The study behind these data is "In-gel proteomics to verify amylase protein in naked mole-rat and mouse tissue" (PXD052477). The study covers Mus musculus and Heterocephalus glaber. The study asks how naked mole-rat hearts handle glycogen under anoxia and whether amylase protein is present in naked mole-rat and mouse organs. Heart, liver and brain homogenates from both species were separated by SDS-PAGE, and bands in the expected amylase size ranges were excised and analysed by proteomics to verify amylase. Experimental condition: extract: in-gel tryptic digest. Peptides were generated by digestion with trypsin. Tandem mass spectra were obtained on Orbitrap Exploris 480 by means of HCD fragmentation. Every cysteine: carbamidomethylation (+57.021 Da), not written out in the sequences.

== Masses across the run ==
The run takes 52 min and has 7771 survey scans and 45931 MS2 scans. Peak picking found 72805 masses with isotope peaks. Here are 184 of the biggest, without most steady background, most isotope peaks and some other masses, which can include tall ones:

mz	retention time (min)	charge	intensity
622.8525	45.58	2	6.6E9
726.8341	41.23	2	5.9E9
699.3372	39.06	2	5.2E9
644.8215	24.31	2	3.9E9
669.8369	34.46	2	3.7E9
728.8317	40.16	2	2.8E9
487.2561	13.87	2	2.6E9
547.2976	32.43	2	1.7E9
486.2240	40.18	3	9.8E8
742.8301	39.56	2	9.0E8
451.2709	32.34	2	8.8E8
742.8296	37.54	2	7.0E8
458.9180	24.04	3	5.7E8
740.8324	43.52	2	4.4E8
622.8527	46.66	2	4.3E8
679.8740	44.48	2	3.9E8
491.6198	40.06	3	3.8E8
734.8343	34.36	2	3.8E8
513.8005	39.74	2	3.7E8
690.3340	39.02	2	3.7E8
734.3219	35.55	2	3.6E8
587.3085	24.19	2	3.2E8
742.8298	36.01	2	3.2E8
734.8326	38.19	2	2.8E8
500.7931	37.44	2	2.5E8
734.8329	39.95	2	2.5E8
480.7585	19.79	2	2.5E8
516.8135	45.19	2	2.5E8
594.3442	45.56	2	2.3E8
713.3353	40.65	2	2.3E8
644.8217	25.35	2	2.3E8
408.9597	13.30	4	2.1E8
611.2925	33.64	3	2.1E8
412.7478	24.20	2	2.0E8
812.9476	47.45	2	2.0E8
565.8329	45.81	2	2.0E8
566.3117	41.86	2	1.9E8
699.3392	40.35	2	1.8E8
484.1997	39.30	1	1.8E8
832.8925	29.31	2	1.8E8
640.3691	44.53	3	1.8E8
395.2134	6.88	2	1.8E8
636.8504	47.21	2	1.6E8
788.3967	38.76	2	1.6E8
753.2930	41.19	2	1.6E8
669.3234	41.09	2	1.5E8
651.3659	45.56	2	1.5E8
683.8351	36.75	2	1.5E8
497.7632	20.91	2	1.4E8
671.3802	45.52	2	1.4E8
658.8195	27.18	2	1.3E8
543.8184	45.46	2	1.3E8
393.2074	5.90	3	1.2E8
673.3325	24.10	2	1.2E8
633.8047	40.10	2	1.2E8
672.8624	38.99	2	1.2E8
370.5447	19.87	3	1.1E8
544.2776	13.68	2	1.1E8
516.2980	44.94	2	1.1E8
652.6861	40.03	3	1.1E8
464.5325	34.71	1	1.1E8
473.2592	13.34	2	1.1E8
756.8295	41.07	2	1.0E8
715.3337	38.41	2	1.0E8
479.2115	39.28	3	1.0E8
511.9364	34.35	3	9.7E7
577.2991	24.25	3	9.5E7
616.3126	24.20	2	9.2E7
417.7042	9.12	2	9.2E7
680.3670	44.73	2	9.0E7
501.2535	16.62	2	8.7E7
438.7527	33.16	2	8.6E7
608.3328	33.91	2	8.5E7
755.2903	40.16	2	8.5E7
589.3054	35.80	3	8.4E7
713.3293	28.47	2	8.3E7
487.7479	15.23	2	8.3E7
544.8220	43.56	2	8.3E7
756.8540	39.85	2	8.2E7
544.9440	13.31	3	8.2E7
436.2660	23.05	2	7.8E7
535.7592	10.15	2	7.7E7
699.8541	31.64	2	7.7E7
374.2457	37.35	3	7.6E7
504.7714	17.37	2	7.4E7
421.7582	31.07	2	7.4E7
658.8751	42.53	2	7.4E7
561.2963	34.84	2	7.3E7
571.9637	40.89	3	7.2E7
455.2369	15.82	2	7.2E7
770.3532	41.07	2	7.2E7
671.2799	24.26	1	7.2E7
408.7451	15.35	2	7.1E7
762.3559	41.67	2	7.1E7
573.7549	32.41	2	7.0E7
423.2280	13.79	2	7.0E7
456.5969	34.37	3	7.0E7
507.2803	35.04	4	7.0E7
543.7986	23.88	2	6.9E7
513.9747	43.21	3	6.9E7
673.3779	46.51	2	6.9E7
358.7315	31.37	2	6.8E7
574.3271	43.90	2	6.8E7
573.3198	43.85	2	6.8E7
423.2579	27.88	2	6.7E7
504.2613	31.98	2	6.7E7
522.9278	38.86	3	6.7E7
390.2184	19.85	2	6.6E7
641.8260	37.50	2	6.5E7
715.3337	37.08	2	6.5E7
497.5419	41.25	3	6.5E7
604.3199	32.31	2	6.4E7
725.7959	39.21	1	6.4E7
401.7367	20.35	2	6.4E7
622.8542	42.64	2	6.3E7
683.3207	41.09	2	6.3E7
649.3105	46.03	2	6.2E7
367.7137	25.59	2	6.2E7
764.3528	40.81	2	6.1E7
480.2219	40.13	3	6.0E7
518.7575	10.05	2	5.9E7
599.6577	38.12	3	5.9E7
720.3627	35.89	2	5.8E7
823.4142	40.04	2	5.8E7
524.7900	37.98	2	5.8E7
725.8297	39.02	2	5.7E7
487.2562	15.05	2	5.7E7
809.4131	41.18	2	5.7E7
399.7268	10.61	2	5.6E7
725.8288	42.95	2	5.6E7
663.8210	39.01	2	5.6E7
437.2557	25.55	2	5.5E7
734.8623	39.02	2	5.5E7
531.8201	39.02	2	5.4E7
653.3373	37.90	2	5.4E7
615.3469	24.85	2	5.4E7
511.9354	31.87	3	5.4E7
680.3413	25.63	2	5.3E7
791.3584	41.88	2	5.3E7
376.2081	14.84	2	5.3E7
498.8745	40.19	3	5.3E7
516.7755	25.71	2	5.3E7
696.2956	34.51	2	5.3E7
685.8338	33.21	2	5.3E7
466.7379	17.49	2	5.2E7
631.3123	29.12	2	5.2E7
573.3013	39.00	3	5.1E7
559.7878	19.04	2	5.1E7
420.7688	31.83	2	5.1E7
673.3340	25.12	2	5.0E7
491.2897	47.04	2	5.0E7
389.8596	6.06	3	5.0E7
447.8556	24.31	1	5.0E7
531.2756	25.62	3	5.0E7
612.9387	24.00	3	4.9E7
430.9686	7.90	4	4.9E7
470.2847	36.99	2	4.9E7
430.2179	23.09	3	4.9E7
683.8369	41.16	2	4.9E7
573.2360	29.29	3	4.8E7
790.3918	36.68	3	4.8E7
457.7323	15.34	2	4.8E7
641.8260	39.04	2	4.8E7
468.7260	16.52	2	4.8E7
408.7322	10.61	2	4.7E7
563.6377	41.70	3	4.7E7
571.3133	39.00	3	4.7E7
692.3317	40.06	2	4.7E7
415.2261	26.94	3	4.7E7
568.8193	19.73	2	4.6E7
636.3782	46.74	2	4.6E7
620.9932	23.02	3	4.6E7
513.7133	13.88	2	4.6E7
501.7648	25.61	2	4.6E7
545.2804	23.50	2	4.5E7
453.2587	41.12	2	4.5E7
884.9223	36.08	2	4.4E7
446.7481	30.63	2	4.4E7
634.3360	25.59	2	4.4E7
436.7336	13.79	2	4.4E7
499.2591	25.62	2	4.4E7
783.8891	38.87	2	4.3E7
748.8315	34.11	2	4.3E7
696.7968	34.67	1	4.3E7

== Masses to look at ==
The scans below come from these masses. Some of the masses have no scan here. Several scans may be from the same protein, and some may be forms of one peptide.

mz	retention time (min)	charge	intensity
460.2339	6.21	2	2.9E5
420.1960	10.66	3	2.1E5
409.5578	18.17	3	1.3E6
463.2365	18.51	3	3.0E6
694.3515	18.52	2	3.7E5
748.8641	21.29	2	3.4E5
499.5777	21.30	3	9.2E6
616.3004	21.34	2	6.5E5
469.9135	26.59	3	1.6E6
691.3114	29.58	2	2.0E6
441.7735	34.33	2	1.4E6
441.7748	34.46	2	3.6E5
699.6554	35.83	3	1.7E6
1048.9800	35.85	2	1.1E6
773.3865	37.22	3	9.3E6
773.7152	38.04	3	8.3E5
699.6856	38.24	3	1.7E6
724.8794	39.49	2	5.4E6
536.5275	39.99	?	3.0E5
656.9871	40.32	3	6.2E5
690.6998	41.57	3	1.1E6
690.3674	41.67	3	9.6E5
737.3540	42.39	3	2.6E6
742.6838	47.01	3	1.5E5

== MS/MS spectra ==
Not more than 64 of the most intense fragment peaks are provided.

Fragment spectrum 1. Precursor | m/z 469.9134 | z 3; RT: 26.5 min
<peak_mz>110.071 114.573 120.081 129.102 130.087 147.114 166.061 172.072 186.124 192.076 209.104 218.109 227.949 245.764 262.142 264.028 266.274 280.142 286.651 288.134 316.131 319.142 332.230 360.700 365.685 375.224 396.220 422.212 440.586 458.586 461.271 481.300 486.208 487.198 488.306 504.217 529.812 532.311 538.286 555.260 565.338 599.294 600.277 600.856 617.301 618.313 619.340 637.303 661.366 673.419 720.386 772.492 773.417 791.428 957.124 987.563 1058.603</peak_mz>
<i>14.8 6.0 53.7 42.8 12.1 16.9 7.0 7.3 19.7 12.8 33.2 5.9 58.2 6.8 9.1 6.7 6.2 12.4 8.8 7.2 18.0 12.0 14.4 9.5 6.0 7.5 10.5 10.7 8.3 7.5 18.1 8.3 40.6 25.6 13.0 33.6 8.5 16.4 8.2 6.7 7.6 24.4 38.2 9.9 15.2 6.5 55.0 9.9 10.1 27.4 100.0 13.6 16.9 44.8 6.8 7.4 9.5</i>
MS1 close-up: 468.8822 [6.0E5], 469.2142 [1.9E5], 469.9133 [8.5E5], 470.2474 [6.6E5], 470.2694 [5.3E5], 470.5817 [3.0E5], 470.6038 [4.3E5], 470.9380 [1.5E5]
Top hit: QGFGNIATSAEGKK (99%)
Fragment matches: imm(F) at 120.081; y1-H2O at 129.102; y1-NH3 at 130.087; y1 at 147.114; int(GN) at 172.072; int(GK) at 186.124; b3-NH3 at 316.131; int(FGN) at 319.142; y3 at 332.230; y7 2+ at 360.700; y8 2+ at 396.220; y4 at 461.271; b5-H2O at 486.208; b5-NH3 at 487.198; b5 at 504.217; y5 at 532.311; y11 2+ at 538.286; b6-H2O at 599.294; b6-NH3 at 600.277; b6 at 617.301; y6 at 619.340; y7 at 720.386; y8-H2O at 773.417; y8 at 791.428
Likely co-fragmented peptide: AHAAAGGTVGKLLDK, 3+, precursor 470.27. Ions: b2 at 209.104; y2 at 262.142; b3 at 280.142; y3 at 375.224; b5 at 422.212; y4 at 488.306; b8 at 637.303; y7 at 772.492

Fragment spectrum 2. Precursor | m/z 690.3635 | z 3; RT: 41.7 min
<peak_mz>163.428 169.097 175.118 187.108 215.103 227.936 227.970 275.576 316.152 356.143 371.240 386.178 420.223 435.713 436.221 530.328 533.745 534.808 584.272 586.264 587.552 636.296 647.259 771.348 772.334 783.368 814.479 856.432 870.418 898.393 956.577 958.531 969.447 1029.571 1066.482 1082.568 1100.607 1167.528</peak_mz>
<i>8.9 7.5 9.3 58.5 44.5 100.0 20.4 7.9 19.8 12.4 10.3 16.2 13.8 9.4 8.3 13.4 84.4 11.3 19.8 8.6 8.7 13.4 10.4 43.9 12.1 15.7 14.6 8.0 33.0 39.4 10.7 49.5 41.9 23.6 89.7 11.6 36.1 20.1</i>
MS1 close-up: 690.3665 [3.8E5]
Top hit: THM[Oxidation]TVGQVVAAGSGNLLLER (90%)
Fragment matches: y1 at 175.118; b7 2+ at 386.178; b8 2+ at 435.713; y4 at 530.328; b5 at 586.264; b7 at 771.348; y7 at 814.479; b8 at 870.418; y9 at 958.531; y10 at 1029.571; y11 at 1100.607

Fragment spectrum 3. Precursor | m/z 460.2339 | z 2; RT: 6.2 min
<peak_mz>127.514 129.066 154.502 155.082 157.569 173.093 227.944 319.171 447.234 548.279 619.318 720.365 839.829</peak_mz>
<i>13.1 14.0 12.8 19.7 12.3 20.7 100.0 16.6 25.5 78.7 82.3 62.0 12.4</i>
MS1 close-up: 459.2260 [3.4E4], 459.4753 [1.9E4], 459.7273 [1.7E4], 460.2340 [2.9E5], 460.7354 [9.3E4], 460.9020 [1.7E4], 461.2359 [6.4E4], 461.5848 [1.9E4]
Top hit: AGATATQGSR (99%)
Fragment matches: b2 at 129.066; int(AT-H2O) at 155.082; int(AT) at 173.093; y3 at 319.171; y4 at 447.234; y5 at 548.279; y6 at 619.318; y7 at 720.365

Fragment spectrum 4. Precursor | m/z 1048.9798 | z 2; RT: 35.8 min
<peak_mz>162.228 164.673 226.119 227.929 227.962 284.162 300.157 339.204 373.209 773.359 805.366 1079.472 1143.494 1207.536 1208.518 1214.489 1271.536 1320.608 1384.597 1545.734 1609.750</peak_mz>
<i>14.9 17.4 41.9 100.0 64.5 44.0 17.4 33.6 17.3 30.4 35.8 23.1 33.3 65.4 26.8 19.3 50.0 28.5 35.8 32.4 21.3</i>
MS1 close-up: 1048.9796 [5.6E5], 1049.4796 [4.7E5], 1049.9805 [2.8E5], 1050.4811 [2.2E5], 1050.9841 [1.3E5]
Top hit: STIADPQLGASDM[Oxidation]EM[Oxidation]TLER (90%)
Fragment matches: b3-H2O at 284.162; int(IAD) at 300.157; int(PQL) at 339.204; b4 at 373.209; y14 2+ at 805.366; y9-CH4SO at 1079.472; y11-CH4SO at 1207.536; y10 at 1214.489; y11 at 1271.536; y12-CH4SO at 1320.608; y12 at 1384.597; y14-CH4SO at 1545.734; y14 at 1609.750

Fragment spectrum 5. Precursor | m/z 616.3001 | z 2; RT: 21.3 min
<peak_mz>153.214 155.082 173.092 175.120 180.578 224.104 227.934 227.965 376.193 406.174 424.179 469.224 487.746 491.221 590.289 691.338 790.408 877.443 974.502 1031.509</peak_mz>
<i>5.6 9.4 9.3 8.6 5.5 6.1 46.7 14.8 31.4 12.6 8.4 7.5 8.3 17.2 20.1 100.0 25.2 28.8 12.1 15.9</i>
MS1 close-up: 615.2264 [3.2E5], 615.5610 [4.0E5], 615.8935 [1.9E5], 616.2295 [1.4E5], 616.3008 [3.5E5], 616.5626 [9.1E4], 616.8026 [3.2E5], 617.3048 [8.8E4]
Top hit: EAGPSVTVDSGGR (99%)
Fragment matches: int(GP) at 155.082; a2 at 173.092; y1 at 175.120; y4 at 376.193; b5-H2O at 424.179; y10 2+ at 487.746; y5 at 491.221; y6 at 590.289; y7 at 691.338; y8 at 790.408; y9 at 877.443; y10 at 974.502; y11 at 1031.509

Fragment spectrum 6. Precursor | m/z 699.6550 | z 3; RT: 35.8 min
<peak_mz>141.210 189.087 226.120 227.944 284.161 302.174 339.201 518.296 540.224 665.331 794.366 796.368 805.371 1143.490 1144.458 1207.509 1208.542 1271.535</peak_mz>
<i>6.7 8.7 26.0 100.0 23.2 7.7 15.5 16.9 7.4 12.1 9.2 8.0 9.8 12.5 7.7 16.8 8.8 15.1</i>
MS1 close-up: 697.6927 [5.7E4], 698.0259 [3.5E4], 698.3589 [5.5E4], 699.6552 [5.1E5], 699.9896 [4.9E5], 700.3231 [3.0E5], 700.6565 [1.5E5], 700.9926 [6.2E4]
Top hit: STIADPQLGASDM[Oxidation]EM[Oxidation]TLER (90%)
Fragment matches: b2 at 189.087; b3-H2O at 284.161; b3 at 302.174; int(PQL) at 339.201; y4 at 518.296; y5 at 665.331; y6 at 794.366; y14-H2O 2+ at 796.368; y14 2+ at 805.371; y11 at 1271.535

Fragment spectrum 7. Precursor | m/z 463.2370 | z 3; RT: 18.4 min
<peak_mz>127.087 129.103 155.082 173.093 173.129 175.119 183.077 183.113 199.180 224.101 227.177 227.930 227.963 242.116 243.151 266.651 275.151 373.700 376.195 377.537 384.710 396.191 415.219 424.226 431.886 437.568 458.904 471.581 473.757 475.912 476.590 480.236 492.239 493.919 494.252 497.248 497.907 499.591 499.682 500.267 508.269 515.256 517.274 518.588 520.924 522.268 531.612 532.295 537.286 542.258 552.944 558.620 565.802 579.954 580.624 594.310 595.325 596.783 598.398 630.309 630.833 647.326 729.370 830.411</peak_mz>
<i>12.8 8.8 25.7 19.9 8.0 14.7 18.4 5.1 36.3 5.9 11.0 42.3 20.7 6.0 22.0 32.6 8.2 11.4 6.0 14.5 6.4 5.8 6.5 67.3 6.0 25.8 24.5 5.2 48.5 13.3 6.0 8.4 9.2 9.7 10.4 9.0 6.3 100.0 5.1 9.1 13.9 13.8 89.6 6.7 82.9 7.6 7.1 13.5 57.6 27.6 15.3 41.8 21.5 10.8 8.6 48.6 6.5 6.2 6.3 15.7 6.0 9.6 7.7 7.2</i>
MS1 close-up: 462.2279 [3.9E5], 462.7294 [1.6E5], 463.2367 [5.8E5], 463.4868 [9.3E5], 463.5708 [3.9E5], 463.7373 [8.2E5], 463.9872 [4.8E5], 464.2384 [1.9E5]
Relative to scan 5, this peptide measures about 156.10 Da heavier. Recurring here: scan 5's y1. Shifted by that mass, divided by the ion's charge: scan 5's y4 to 532.295 (y5 here), y5 to 647.326 (y6 here), y10 2+ to 565.802 (y11 2+ here).
Top hit: EAGPSVTVDSGGRR (99%)
Fragment matches: a2 at 173.093; y1 at 175.119; b2-H2O at 183.077; int(GPS) at 242.116; y5 2+ at 266.651; y7 2+ at 373.700; y11 3+ at 377.537; y8-H2O 2+ at 415.219; y8 2+ at 424.226; y9 2+ at 473.757; y10-H2O 2+ at 508.269; y10 2+ at 517.274; y5 at 532.295; y11 2+ at 565.802; y12 2+ at 594.310; y6 at 647.326; y7-NH3 at 729.370; y8-NH3 at 830.411

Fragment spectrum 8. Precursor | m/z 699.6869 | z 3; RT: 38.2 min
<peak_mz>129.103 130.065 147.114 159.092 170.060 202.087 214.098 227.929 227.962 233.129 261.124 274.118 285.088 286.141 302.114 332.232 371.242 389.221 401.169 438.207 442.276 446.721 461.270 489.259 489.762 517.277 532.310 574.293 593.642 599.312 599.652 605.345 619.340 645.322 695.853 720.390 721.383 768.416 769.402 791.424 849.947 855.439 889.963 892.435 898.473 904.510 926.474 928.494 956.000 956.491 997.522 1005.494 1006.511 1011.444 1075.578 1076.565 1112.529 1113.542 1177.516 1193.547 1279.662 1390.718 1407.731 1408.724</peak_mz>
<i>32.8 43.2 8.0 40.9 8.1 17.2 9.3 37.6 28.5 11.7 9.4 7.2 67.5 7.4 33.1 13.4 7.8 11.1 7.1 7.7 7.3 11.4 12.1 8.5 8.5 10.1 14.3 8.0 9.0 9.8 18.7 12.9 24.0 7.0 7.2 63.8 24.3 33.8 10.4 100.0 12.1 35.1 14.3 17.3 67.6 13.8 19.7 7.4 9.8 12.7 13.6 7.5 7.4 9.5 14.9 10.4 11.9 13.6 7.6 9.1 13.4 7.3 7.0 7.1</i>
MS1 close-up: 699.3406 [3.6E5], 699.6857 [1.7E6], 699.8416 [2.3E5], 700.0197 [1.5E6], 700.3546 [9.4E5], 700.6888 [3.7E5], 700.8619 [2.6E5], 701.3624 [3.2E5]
Relative to scan 1, the neutral mass is about 689.32 Da heavier. The peaks in common include that scan's y1, y3, y4, y5, y6, y7 and y8. Shifted by that mass: scan 1's b5 to 1193.547 (b10 here).
Top hit: WDPYKQGFGNIATSAEGKK (99%)
Fragment matches: y1-H2O at 129.103; y1 at 147.114; imm(W) at 159.092; int(PY-CO) at 233.129; int(PY) at 261.124; a2 at 274.118; b2 at 302.114; y3 at 332.232; int(PYK) at 389.221; b7 2+ at 438.207; y4 at 461.270; int(PYKQ) at 517.277; y5 at 532.310; y6 at 619.340; y14-NH3 2+ at 695.853; y7 at 720.390; y15 2+ at 768.416; y8 at 791.424; y16 2+ at 849.947; y17-NH3 2+ at 889.963; y17 2+ at 898.473; y9 at 904.510; y18 2+ at 956.000; y11 at 1075.578; b10 at 1193.547; y13 at 1279.662; y14-NH3 at 1390.718; y14 at 1407.731; y14 isotope at 1408.724

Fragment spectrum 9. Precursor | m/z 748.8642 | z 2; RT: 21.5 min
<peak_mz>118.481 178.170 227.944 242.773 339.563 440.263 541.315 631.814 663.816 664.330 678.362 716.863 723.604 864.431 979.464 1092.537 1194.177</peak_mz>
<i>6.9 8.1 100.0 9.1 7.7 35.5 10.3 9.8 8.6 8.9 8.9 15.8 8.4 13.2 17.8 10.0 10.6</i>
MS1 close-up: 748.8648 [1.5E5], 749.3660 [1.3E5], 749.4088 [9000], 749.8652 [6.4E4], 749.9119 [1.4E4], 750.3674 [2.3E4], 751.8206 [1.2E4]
Top hit: AVSM[Oxidation]LDADHTPPAR (99%)
Fragment matches: y4 at 440.263; y5 at 541.315; y12-CH4SO 2+ at 631.814; y12 2+ at 663.816; y6 at 678.362; precursor-CH4SO 2+ at 716.863; y8 at 864.431; y9 at 979.464; y10 at 1092.537

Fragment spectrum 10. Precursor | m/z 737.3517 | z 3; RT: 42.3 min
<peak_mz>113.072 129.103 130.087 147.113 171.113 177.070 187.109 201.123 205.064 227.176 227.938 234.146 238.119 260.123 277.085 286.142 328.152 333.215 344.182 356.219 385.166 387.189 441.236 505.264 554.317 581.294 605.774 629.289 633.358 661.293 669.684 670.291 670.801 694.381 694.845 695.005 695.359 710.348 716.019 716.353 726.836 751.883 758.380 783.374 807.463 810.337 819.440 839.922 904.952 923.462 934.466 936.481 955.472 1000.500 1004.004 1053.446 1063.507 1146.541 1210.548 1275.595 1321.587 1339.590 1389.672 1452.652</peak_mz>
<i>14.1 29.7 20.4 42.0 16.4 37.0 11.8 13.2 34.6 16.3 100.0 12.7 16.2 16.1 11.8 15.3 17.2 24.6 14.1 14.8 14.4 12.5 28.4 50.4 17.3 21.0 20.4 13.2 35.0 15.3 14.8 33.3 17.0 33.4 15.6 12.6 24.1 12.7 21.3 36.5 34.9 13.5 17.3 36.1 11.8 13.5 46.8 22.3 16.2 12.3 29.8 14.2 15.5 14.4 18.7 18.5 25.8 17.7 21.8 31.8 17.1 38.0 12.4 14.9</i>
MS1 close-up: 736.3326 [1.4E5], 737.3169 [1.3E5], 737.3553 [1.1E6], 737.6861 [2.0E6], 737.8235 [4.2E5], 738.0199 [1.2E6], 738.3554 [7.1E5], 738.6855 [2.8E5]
Top hit: M[Oxidation]GPTELLIEM[Oxidation]EDWKGDSVK (99%)
Fragment matches: y1-H2O at 129.103; y1-NH3 at 130.087; y1 at 147.113; a2 at 177.070; int(SV) at 187.109; b2 at 205.064; int(LL) at 227.176; b3-CH4SO at 238.119; int(EM[Oxidation]) at 277.085; int(PTE) at 328.152; y3 at 333.215; int(TEL) at 344.182; int(ELL) at 356.219; int(PTEL) at 441.236; y5 at 505.264; int(PTELL) at 554.317; b6-CH4SO at 581.294; y10 2+ at 605.774; y6 at 633.358; y11-H2O 2+ at 661.293; y11 2+ at 670.291; b7-CH4SO at 694.381; precursor-CH4SO 3+ at 716.019; precursor-CH4SO 3+ isotope at 716.353; y12 2+ at 726.836; b7 at 758.380; y13 2+ at 783.374; b8-CH4SO at 807.463; y7 at 819.440; y14 2+ at 839.922; y8 at 934.466; b9 at 1000.500; y9 at 1063.507; y10-CH4SO at 1146.541; y10 at 1210.548; y11-CH4SO at 1275.595; y11-H2O at 1321.587; y11 at 1339.590; y12 at 1452.652

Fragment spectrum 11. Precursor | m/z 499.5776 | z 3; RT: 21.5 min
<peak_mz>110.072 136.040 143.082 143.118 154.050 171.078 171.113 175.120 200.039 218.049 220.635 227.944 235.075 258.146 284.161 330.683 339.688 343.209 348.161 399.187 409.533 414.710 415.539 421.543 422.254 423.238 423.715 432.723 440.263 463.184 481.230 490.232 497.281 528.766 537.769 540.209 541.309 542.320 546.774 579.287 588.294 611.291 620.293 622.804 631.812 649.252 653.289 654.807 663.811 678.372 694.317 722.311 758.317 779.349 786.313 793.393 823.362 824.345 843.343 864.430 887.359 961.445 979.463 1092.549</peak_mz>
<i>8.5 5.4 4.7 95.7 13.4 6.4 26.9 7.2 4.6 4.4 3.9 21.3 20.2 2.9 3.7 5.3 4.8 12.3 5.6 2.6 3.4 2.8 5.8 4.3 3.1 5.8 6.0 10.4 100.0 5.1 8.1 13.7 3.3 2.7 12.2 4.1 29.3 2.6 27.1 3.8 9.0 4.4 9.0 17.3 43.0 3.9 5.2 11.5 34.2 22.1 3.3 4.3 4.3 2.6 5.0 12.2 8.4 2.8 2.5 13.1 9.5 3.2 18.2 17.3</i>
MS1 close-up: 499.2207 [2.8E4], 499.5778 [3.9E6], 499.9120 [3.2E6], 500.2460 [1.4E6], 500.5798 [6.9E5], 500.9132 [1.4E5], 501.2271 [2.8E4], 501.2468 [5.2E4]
The same neutral mass as scan 9, in a different charge state and at about the same time. The peaks in common include that scan's y4, y5, y6, y8, y9, y10 and y12 2+.
Top hit: AVSM[Oxidation]LDADHTPPAR (99%)
Fragment matches: imm(H) at 110.072; a2 at 143.118; b2 at 171.113; y1 at 175.120; y4 2+ at 220.635; int(SM[Oxidation]) at 235.075; b3 at 258.146; y6-H2O 2+ at 330.683; y6 2+ at 339.688; y3 at 343.209; int(SM[Oxidation]L) at 348.161; y4-H2O at 422.254; y4-NH3 at 423.238; y8-H2O 2+ at 423.715; y8 2+ at 432.723; y4 at 440.263; int(SM[Oxidation]LD) at 463.184; y9-H2O 2+ at 481.230; y9 2+ at 490.232; y10-H2O 2+ at 537.769; y5 at 541.309; y10 2+ at 546.774; y11-CH4SO 2+ at 588.294; y11-H2O 2+ at 611.291; y11 2+ at 620.293; y12-CH4SO 2+ at 631.812; y12-H2O 2+ at 654.807; y12 2+ at 663.811; y6 at 678.372; y7 at 793.393; y8 at 864.430; y9-H2O at 961.445; y9 at 979.463; y10 at 1092.549

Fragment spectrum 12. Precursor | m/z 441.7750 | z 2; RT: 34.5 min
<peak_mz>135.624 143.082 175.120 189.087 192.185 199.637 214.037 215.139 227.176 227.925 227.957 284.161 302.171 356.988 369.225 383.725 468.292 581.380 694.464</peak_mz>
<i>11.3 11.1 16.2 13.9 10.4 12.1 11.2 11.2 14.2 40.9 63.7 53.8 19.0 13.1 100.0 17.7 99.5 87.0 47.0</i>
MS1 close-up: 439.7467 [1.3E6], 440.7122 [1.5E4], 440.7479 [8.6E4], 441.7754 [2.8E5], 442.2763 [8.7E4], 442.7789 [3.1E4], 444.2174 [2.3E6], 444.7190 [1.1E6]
Top hit: STLLVPPR (99%)
Fragment matches: y1 at 175.120; b2 at 189.087; int(TL) at 215.139; int(LL) at 227.176; b3-H2O at 284.161; b3 at 302.171; y3 at 369.225; y4 at 468.292; y5 at 581.380; y6 at 694.464

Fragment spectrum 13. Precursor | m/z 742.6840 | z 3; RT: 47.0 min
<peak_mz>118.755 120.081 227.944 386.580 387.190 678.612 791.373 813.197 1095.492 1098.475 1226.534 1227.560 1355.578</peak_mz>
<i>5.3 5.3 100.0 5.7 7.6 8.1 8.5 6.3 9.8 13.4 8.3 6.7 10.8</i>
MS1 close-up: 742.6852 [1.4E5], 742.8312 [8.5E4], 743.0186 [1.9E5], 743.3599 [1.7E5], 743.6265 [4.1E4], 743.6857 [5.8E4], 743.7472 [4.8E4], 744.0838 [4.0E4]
Top hit: M[Oxidation]GPTELLIEMEDW[Dioxidation]KGDSVK (30%)
Fragment matches: y13 2+ at 791.373; y9 at 1095.492; y10 at 1226.534; y11 at 1355.578

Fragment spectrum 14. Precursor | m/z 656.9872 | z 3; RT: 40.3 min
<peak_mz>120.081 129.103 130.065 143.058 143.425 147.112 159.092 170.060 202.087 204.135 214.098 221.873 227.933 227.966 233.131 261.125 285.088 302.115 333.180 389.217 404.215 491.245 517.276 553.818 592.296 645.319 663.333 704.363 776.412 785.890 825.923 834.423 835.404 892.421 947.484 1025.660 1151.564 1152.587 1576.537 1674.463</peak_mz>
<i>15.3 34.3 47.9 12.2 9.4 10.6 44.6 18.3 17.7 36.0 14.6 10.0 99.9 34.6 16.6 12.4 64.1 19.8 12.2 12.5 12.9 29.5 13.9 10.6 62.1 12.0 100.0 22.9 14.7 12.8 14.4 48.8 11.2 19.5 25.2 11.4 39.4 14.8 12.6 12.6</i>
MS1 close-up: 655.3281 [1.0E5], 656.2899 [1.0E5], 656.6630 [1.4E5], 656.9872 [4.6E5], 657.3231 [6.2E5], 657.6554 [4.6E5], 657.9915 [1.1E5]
Compared with scan 8, this peptide measures about 128.10 Da lighter. Recurring here: that scan's b2 and y1. Shifted by that mass: scan 8's y3 to 204.135 (y2 here), y4 to 333.180 (y3 here), y5 to 404.215 (y4 here), y6 to 491.245 (y5 here), y7 to 592.296 (y6 here).
Top hit: WDPYKQGFGNIATSAEGK (99%)
Fragment matches: imm(F) at 120.081; y1-H2O at 129.103; y1 at 147.112; imm(W) at 159.092; y2 at 204.135; int(PY-CO) at 233.131; int(PY) at 261.125; b2 at 302.115; y3 at 333.180; int(PYK) at 389.217; y4 at 404.215; y5 at 491.245; int(PYKQ) at 517.276; y6 at 592.296; y7-H2O at 645.319; y7 at 663.333; y14 2+ at 704.363; y8 at 776.412; y15 2+ at 785.890; y16-NH3 2+ at 825.923; y16 2+ at 834.423; y10 at 947.484; y12 at 1151.564

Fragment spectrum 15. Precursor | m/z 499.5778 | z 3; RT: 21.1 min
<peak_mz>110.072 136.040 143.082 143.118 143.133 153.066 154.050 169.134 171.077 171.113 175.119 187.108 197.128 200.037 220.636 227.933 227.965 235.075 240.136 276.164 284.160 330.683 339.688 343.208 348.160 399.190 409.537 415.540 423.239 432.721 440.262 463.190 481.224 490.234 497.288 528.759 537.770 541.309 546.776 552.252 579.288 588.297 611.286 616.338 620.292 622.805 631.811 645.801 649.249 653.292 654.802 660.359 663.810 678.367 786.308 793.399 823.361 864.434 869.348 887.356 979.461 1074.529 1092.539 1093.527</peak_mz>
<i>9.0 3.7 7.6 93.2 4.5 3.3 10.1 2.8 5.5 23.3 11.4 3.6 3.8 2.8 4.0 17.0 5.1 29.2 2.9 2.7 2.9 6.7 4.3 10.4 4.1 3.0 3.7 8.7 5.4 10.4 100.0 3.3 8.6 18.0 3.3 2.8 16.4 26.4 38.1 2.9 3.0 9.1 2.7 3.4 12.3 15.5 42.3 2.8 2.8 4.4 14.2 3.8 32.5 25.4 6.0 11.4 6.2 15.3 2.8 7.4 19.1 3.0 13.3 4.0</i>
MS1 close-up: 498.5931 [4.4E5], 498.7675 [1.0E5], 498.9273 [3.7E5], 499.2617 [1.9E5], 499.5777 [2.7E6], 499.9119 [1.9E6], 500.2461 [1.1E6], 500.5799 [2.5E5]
Same precursor as scan 11 and at about the same time. Recurring here: that scan's y8, y8 2+, y9, y9 2+, y10, y10 2+, y11 2+ and y12 2+.
Top hit: AVSM[Oxidation]LDADHTPPAR (99%)
Fragment matches: imm(H) at 110.072; a2 at 143.118; b2 at 171.113; y1 at 175.119; int(VS) at 187.108; y4 2+ at 220.636; int(SM[Oxidation]) at 235.075; b3-H2O at 240.136; y6-H2O 2+ at 330.683; y6 2+ at 339.688; y3 at 343.208; int(SM[Oxidation]L) at 348.160; y4-NH3 at 423.239; y8 2+ at 432.721; y4 at 440.262; y9-H2O 2+ at 481.224; y9 2+ at 490.234; y10-H2O 2+ at 537.770; y5 at 541.309; y10 2+ at 546.776; y11-CH4SO 2+ at 588.297; y11-H2O 2+ at 611.286; y11 2+ at 620.292; y12-CH4SO 2+ at 631.811; y12-H2O 2+ at 654.802; y6-H2O at 660.359; y12 2+ at 663.810; y6 at 678.367; y7 at 793.399; y8 at 864.434; y9 at 979.461; y10-H2O at 1074.529; y10 at 1092.539

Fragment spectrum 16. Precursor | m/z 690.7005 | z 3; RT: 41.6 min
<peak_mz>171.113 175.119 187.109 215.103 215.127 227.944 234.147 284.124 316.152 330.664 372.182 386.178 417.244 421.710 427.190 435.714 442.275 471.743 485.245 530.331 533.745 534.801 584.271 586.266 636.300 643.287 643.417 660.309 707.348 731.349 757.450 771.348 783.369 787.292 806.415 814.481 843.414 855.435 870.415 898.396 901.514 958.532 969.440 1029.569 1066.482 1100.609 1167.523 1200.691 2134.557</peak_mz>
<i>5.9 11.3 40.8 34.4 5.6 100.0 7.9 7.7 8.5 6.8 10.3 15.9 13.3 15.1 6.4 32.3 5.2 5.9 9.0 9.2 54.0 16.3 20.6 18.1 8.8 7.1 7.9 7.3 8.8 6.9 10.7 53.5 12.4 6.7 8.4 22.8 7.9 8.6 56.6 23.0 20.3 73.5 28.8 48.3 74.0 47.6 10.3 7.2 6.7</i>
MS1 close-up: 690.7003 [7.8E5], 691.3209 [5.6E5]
Top hit: THM[Oxidation]TVGQVVAAGSGNLLLER selected as M+1 (98%)
Fragment matches: int(VA) at 171.113; y1 at 175.119; b7 2+ at 386.178; y3 at 417.244; b8 2+ at 435.714; b9 2+ at 485.245; y4 at 530.331; b5 at 586.266; b6 at 643.287; y5 at 643.417; b7-CH4SO at 707.348; y6 at 757.450; b7 at 771.348; b8-CH4SO at 806.415; y7 at 814.481; b8 at 870.415; y8 at 901.514; y9 at 958.532; y10 at 1029.569; y11 at 1100.609

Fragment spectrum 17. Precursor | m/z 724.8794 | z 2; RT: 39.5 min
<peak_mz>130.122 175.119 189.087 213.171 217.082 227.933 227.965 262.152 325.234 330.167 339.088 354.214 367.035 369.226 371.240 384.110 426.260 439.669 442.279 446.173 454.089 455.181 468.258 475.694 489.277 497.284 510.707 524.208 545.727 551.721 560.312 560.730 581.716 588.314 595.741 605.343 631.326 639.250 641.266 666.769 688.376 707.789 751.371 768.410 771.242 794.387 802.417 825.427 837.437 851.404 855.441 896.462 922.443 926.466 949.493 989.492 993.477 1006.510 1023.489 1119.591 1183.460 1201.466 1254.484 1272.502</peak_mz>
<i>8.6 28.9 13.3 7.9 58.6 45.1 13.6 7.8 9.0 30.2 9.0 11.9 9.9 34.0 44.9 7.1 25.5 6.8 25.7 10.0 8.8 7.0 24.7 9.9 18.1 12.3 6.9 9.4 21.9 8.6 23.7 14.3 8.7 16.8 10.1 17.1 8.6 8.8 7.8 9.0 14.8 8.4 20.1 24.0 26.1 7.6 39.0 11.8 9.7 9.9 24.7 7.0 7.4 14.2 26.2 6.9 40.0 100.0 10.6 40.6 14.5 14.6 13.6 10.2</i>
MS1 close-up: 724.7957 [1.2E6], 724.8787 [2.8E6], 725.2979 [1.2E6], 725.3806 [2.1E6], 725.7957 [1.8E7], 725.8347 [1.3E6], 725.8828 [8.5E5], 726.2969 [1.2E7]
Top hit: SEILGFNQAGAVSR (99%)
Fragment matches: y1 at 175.119; a2 at 189.087; b2 at 217.082; y2 at 262.152; b3 at 330.167; y5 at 489.277; y6 at 560.312; y7 at 688.376; y8 at 802.417; y9 at 949.493; y10-NH3 at 989.492; y10 at 1006.510; y11 at 1119.591

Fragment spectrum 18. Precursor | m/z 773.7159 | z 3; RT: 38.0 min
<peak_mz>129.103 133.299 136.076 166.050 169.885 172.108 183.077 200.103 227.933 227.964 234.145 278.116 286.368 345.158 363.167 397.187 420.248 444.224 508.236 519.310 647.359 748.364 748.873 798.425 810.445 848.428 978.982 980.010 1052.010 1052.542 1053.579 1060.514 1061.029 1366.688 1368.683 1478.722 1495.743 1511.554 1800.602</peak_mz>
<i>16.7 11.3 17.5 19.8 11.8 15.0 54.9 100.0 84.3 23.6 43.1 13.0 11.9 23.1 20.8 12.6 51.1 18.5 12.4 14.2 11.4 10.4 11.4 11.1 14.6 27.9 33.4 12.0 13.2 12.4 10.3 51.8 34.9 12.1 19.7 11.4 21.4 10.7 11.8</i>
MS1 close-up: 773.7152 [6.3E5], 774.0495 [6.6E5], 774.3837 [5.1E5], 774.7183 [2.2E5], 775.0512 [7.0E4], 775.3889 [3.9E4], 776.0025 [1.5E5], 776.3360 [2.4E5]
Top hit: AQYGGFTVQ[Deamidated]NEANKYQVSVSK (55%); AQYGGFTVQN[Deamidated]EANKYQVSVSK (15%); AQYGGFTVQNEAN[Deamidated]KYQVSVSK (15%)
Same sequence; the site is what is uncertain.
Fragment matches (first sequence): y1-H2O at 129.103; imm(Y) at 136.076; a2 at 172.108; b2-NH3 at 183.077; b2 at 200.103; y2 at 234.145; int(YGG) at 278.116; b3-H2O at 345.158; b3 at 363.167; y4 at 420.248; y5 at 519.310; y13 2+ at 748.364; y7 at 810.445; y15 2+ at 848.428; y18 2+ at 978.982; y19-NH3 2+ at 1052.010; y19 2+ at 1060.514; y12 at 1366.688; y13-NH3 at 1478.722; y13 at 1495.743

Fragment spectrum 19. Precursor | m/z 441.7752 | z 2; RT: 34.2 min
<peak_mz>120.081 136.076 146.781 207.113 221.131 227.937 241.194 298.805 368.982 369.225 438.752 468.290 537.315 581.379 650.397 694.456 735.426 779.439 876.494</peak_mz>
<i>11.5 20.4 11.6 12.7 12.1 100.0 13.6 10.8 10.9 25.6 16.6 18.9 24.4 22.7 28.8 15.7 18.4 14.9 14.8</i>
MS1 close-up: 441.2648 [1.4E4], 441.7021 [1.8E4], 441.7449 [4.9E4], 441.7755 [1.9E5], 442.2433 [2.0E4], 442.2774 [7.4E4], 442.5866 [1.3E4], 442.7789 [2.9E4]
Same precursor as scan 12 and at about the same time. Shared peaks include scan 12's y3, y4, y5 and y6.
Top hit: STLLVPPR (99%)
Fragment matches: y3 at 369.225; y4 at 468.290; y5 at 581.379; y6 at 694.456
Likely co-fragmented peptide: SNTFPELAYRK, 3+, precursor 442.57. Ions: y4 at 537.315; y5 at 650.397; y6 at 779.439; y7 at 876.494

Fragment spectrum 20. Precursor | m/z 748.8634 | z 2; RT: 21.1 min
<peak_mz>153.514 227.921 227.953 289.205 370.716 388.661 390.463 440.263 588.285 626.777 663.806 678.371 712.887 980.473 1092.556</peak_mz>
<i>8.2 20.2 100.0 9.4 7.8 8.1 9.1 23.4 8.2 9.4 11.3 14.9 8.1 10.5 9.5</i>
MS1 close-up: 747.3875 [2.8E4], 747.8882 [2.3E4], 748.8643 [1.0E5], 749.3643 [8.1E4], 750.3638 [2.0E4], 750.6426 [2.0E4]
Same neutral mass as scan 15, at another charge and at about the same time. Shared peaks include scan 15's y4, y6, y10 and y12 2+.
Top hit: AVSM[Oxidation]LDADHTPPAR (90%)
Fragment matches: y4 at 440.263; y12 2+ at 663.806; y6 at 678.371; y10 at 1092.556

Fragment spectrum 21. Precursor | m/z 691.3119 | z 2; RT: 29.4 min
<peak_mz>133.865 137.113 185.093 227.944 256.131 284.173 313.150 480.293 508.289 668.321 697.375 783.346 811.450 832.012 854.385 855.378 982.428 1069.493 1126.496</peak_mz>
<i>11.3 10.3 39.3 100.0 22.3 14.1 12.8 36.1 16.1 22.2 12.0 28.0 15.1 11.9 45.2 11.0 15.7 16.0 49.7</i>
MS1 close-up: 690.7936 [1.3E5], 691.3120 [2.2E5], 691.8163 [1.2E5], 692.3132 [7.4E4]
Top hit: [Acetyl]-AAAGSQADCGYIR (99%)
Fragment matches: b2 at 185.093; b3 at 256.131; b4 at 313.150; y4 at 508.289; y5 at 668.321; y6 at 783.346; y7 at 854.385; y10 at 1126.496

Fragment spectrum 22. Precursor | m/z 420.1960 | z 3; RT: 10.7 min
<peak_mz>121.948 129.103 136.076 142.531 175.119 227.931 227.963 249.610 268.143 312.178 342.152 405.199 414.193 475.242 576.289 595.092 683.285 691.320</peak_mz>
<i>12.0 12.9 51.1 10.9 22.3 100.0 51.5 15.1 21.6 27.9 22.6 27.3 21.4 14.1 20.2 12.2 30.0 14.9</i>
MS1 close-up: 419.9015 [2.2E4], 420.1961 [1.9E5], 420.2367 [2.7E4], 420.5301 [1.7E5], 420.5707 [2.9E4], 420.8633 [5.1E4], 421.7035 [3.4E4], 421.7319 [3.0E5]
Top hit: [Gln->pyro-Glu]-QRHYDTYHR (99%)
Fragment matches: imm(Y) at 136.076; y1 at 175.119; b2 at 268.143; y2 at 312.178; b5 2+ at 342.152; b3 at 405.199; precursor-H2O 3+ at 414.193; y3 at 475.242; y4 at 576.289; b5 at 683.285; y5 at 691.320

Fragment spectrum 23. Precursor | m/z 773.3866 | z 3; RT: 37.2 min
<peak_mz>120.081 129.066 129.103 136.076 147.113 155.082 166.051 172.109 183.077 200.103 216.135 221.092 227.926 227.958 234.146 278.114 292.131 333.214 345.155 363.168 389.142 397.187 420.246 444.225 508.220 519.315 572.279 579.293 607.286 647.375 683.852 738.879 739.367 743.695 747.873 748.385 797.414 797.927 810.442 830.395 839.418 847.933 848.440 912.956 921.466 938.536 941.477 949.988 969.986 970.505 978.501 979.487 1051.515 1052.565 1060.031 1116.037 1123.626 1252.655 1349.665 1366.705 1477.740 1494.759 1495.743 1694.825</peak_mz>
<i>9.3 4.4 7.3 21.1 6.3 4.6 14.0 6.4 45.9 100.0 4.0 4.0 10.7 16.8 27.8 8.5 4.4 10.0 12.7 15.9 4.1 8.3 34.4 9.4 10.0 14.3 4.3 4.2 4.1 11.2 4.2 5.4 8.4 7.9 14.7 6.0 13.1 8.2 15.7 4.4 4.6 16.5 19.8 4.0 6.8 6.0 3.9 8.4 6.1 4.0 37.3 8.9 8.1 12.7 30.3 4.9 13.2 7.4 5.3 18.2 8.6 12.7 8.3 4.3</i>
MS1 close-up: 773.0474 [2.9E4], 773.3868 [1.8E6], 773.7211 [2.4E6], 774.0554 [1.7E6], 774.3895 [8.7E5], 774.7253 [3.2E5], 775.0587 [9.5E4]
Top hit: AQYGGFTVQNEANKYQVSVSK (99%)
Fragment matches: imm(F) at 120.081; y1-H2O at 129.103; imm(Y) at 136.076; y1 at 147.113; a2 at 172.109; b2-NH3 at 183.077; b2 at 200.103; y2-H2O at 216.135; int(YG) at 221.092; y2 at 234.146; int(YGG) at 278.114; int(QY) at 292.131; y3 at 333.214; b3-H2O at 345.155; b3 at 363.168; y4 at 420.246; y5 at 519.315; y6 at 647.375; y12 2+ at 683.852; y13-H2O 2+ at 738.879; y13-NH3 2+ at 739.367; y13 2+ at 747.873; y14 2+ at 797.414; y7 at 810.442; y15-NH3 2+ at 839.418; y15 2+ at 847.933; y15 2+ isotope at 848.440; y16-NH3 2+ at 912.956; y16 2+ at 921.466; y8 at 938.536; y17-NH3 2+ at 941.477; y17 2+ at 949.988; y18-NH3 2+ at 969.986; y18 2+ at 978.501; y19-NH3 2+ at 1051.515; y9 at 1052.565; y19 2+ at 1060.031; y10 at 1123.626; y11 at 1252.655; y12-NH3 at 1349.665; y12 at 1366.705; y13-NH3 at 1477.740; y13 at 1494.759

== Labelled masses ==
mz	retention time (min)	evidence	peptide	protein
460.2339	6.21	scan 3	AGATATQGSR	PKP2
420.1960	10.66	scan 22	[Gln->pyro-Glu]-QRHYDTYHR	PKP2
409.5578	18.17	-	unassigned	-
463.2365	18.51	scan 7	EAGPSVTVDSGGRR	PKP2
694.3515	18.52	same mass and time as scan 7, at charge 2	EAGPSVTVDSGGRR	PKP2
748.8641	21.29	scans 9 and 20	AVSM[Oxidation]LDADHTPPAR	PKP2
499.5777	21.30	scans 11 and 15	AVSM[Oxidation]LDADHTPPAR	PKP2
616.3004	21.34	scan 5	EAGPSVTVDSGGR	PKP2
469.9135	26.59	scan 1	QGFGNIATSAEGKK	Fgb
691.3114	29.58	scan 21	[Acetyl]-AAAGSQADCGYIR	PKP2
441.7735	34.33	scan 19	STLLVPPR	PKP2
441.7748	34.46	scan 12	STLLVPPR	PKP2
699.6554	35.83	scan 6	STIADPQLGASDM[Oxidation]EM[Oxidation]TLER	PKP2
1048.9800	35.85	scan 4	STIADPQLGASDM[Oxidation]EM[Oxidation]TLER	PKP2
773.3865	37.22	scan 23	AQYGGFTVQNEANKYQVSVSK	Fgb
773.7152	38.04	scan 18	AQYGGFTVQ[Deamidated]NEANKYQVSVSK (site uncertain)	Fgb
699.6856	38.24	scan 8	WDPYKQGFGNIATSAEGKK	Fgb
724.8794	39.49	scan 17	SEILGFNQAGAVSR	PKP2
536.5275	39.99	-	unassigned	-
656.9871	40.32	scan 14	WDPYKQGFGNIATSAEGK	Fgb
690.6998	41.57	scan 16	THM[Oxidation]TVGQVVAAGSGNLLLER selected as M+1	PKP2
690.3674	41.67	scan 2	THM[Oxidation]TVGQVVAAGSGNLLLER	PKP2
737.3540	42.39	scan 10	M[Oxidation]GPTELLIEM[Oxidation]EDWKGDSVK	Fgb
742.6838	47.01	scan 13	M[Oxidation]GPTELLIEMEDW[Dioxidation]KGDSVK (only a guess)	Fgb, if the peptide is right

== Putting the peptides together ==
- Scans 1, 8, 10, 14, 18 and 23: 5 peptides of Fibrinogen beta chain (Fgb, G5BML3, Heterocephalus glaber). These scans cover residues 283-301 and 322-361 of its 478 residues. Scan 13 may belong here too.
- Scans 2, 3, 4, 5, 6, 7, 9, 11, 12, 15, 16, 17, 19, 20, 21 and 22: 10 peptides of Plakophilin-2 (PKP2, A0A0P6J7J0, Heterocephalus glaber). These scans cover residues 2-14, 113-122, 186-193, 197-219 and 303-369 of its 837 residues.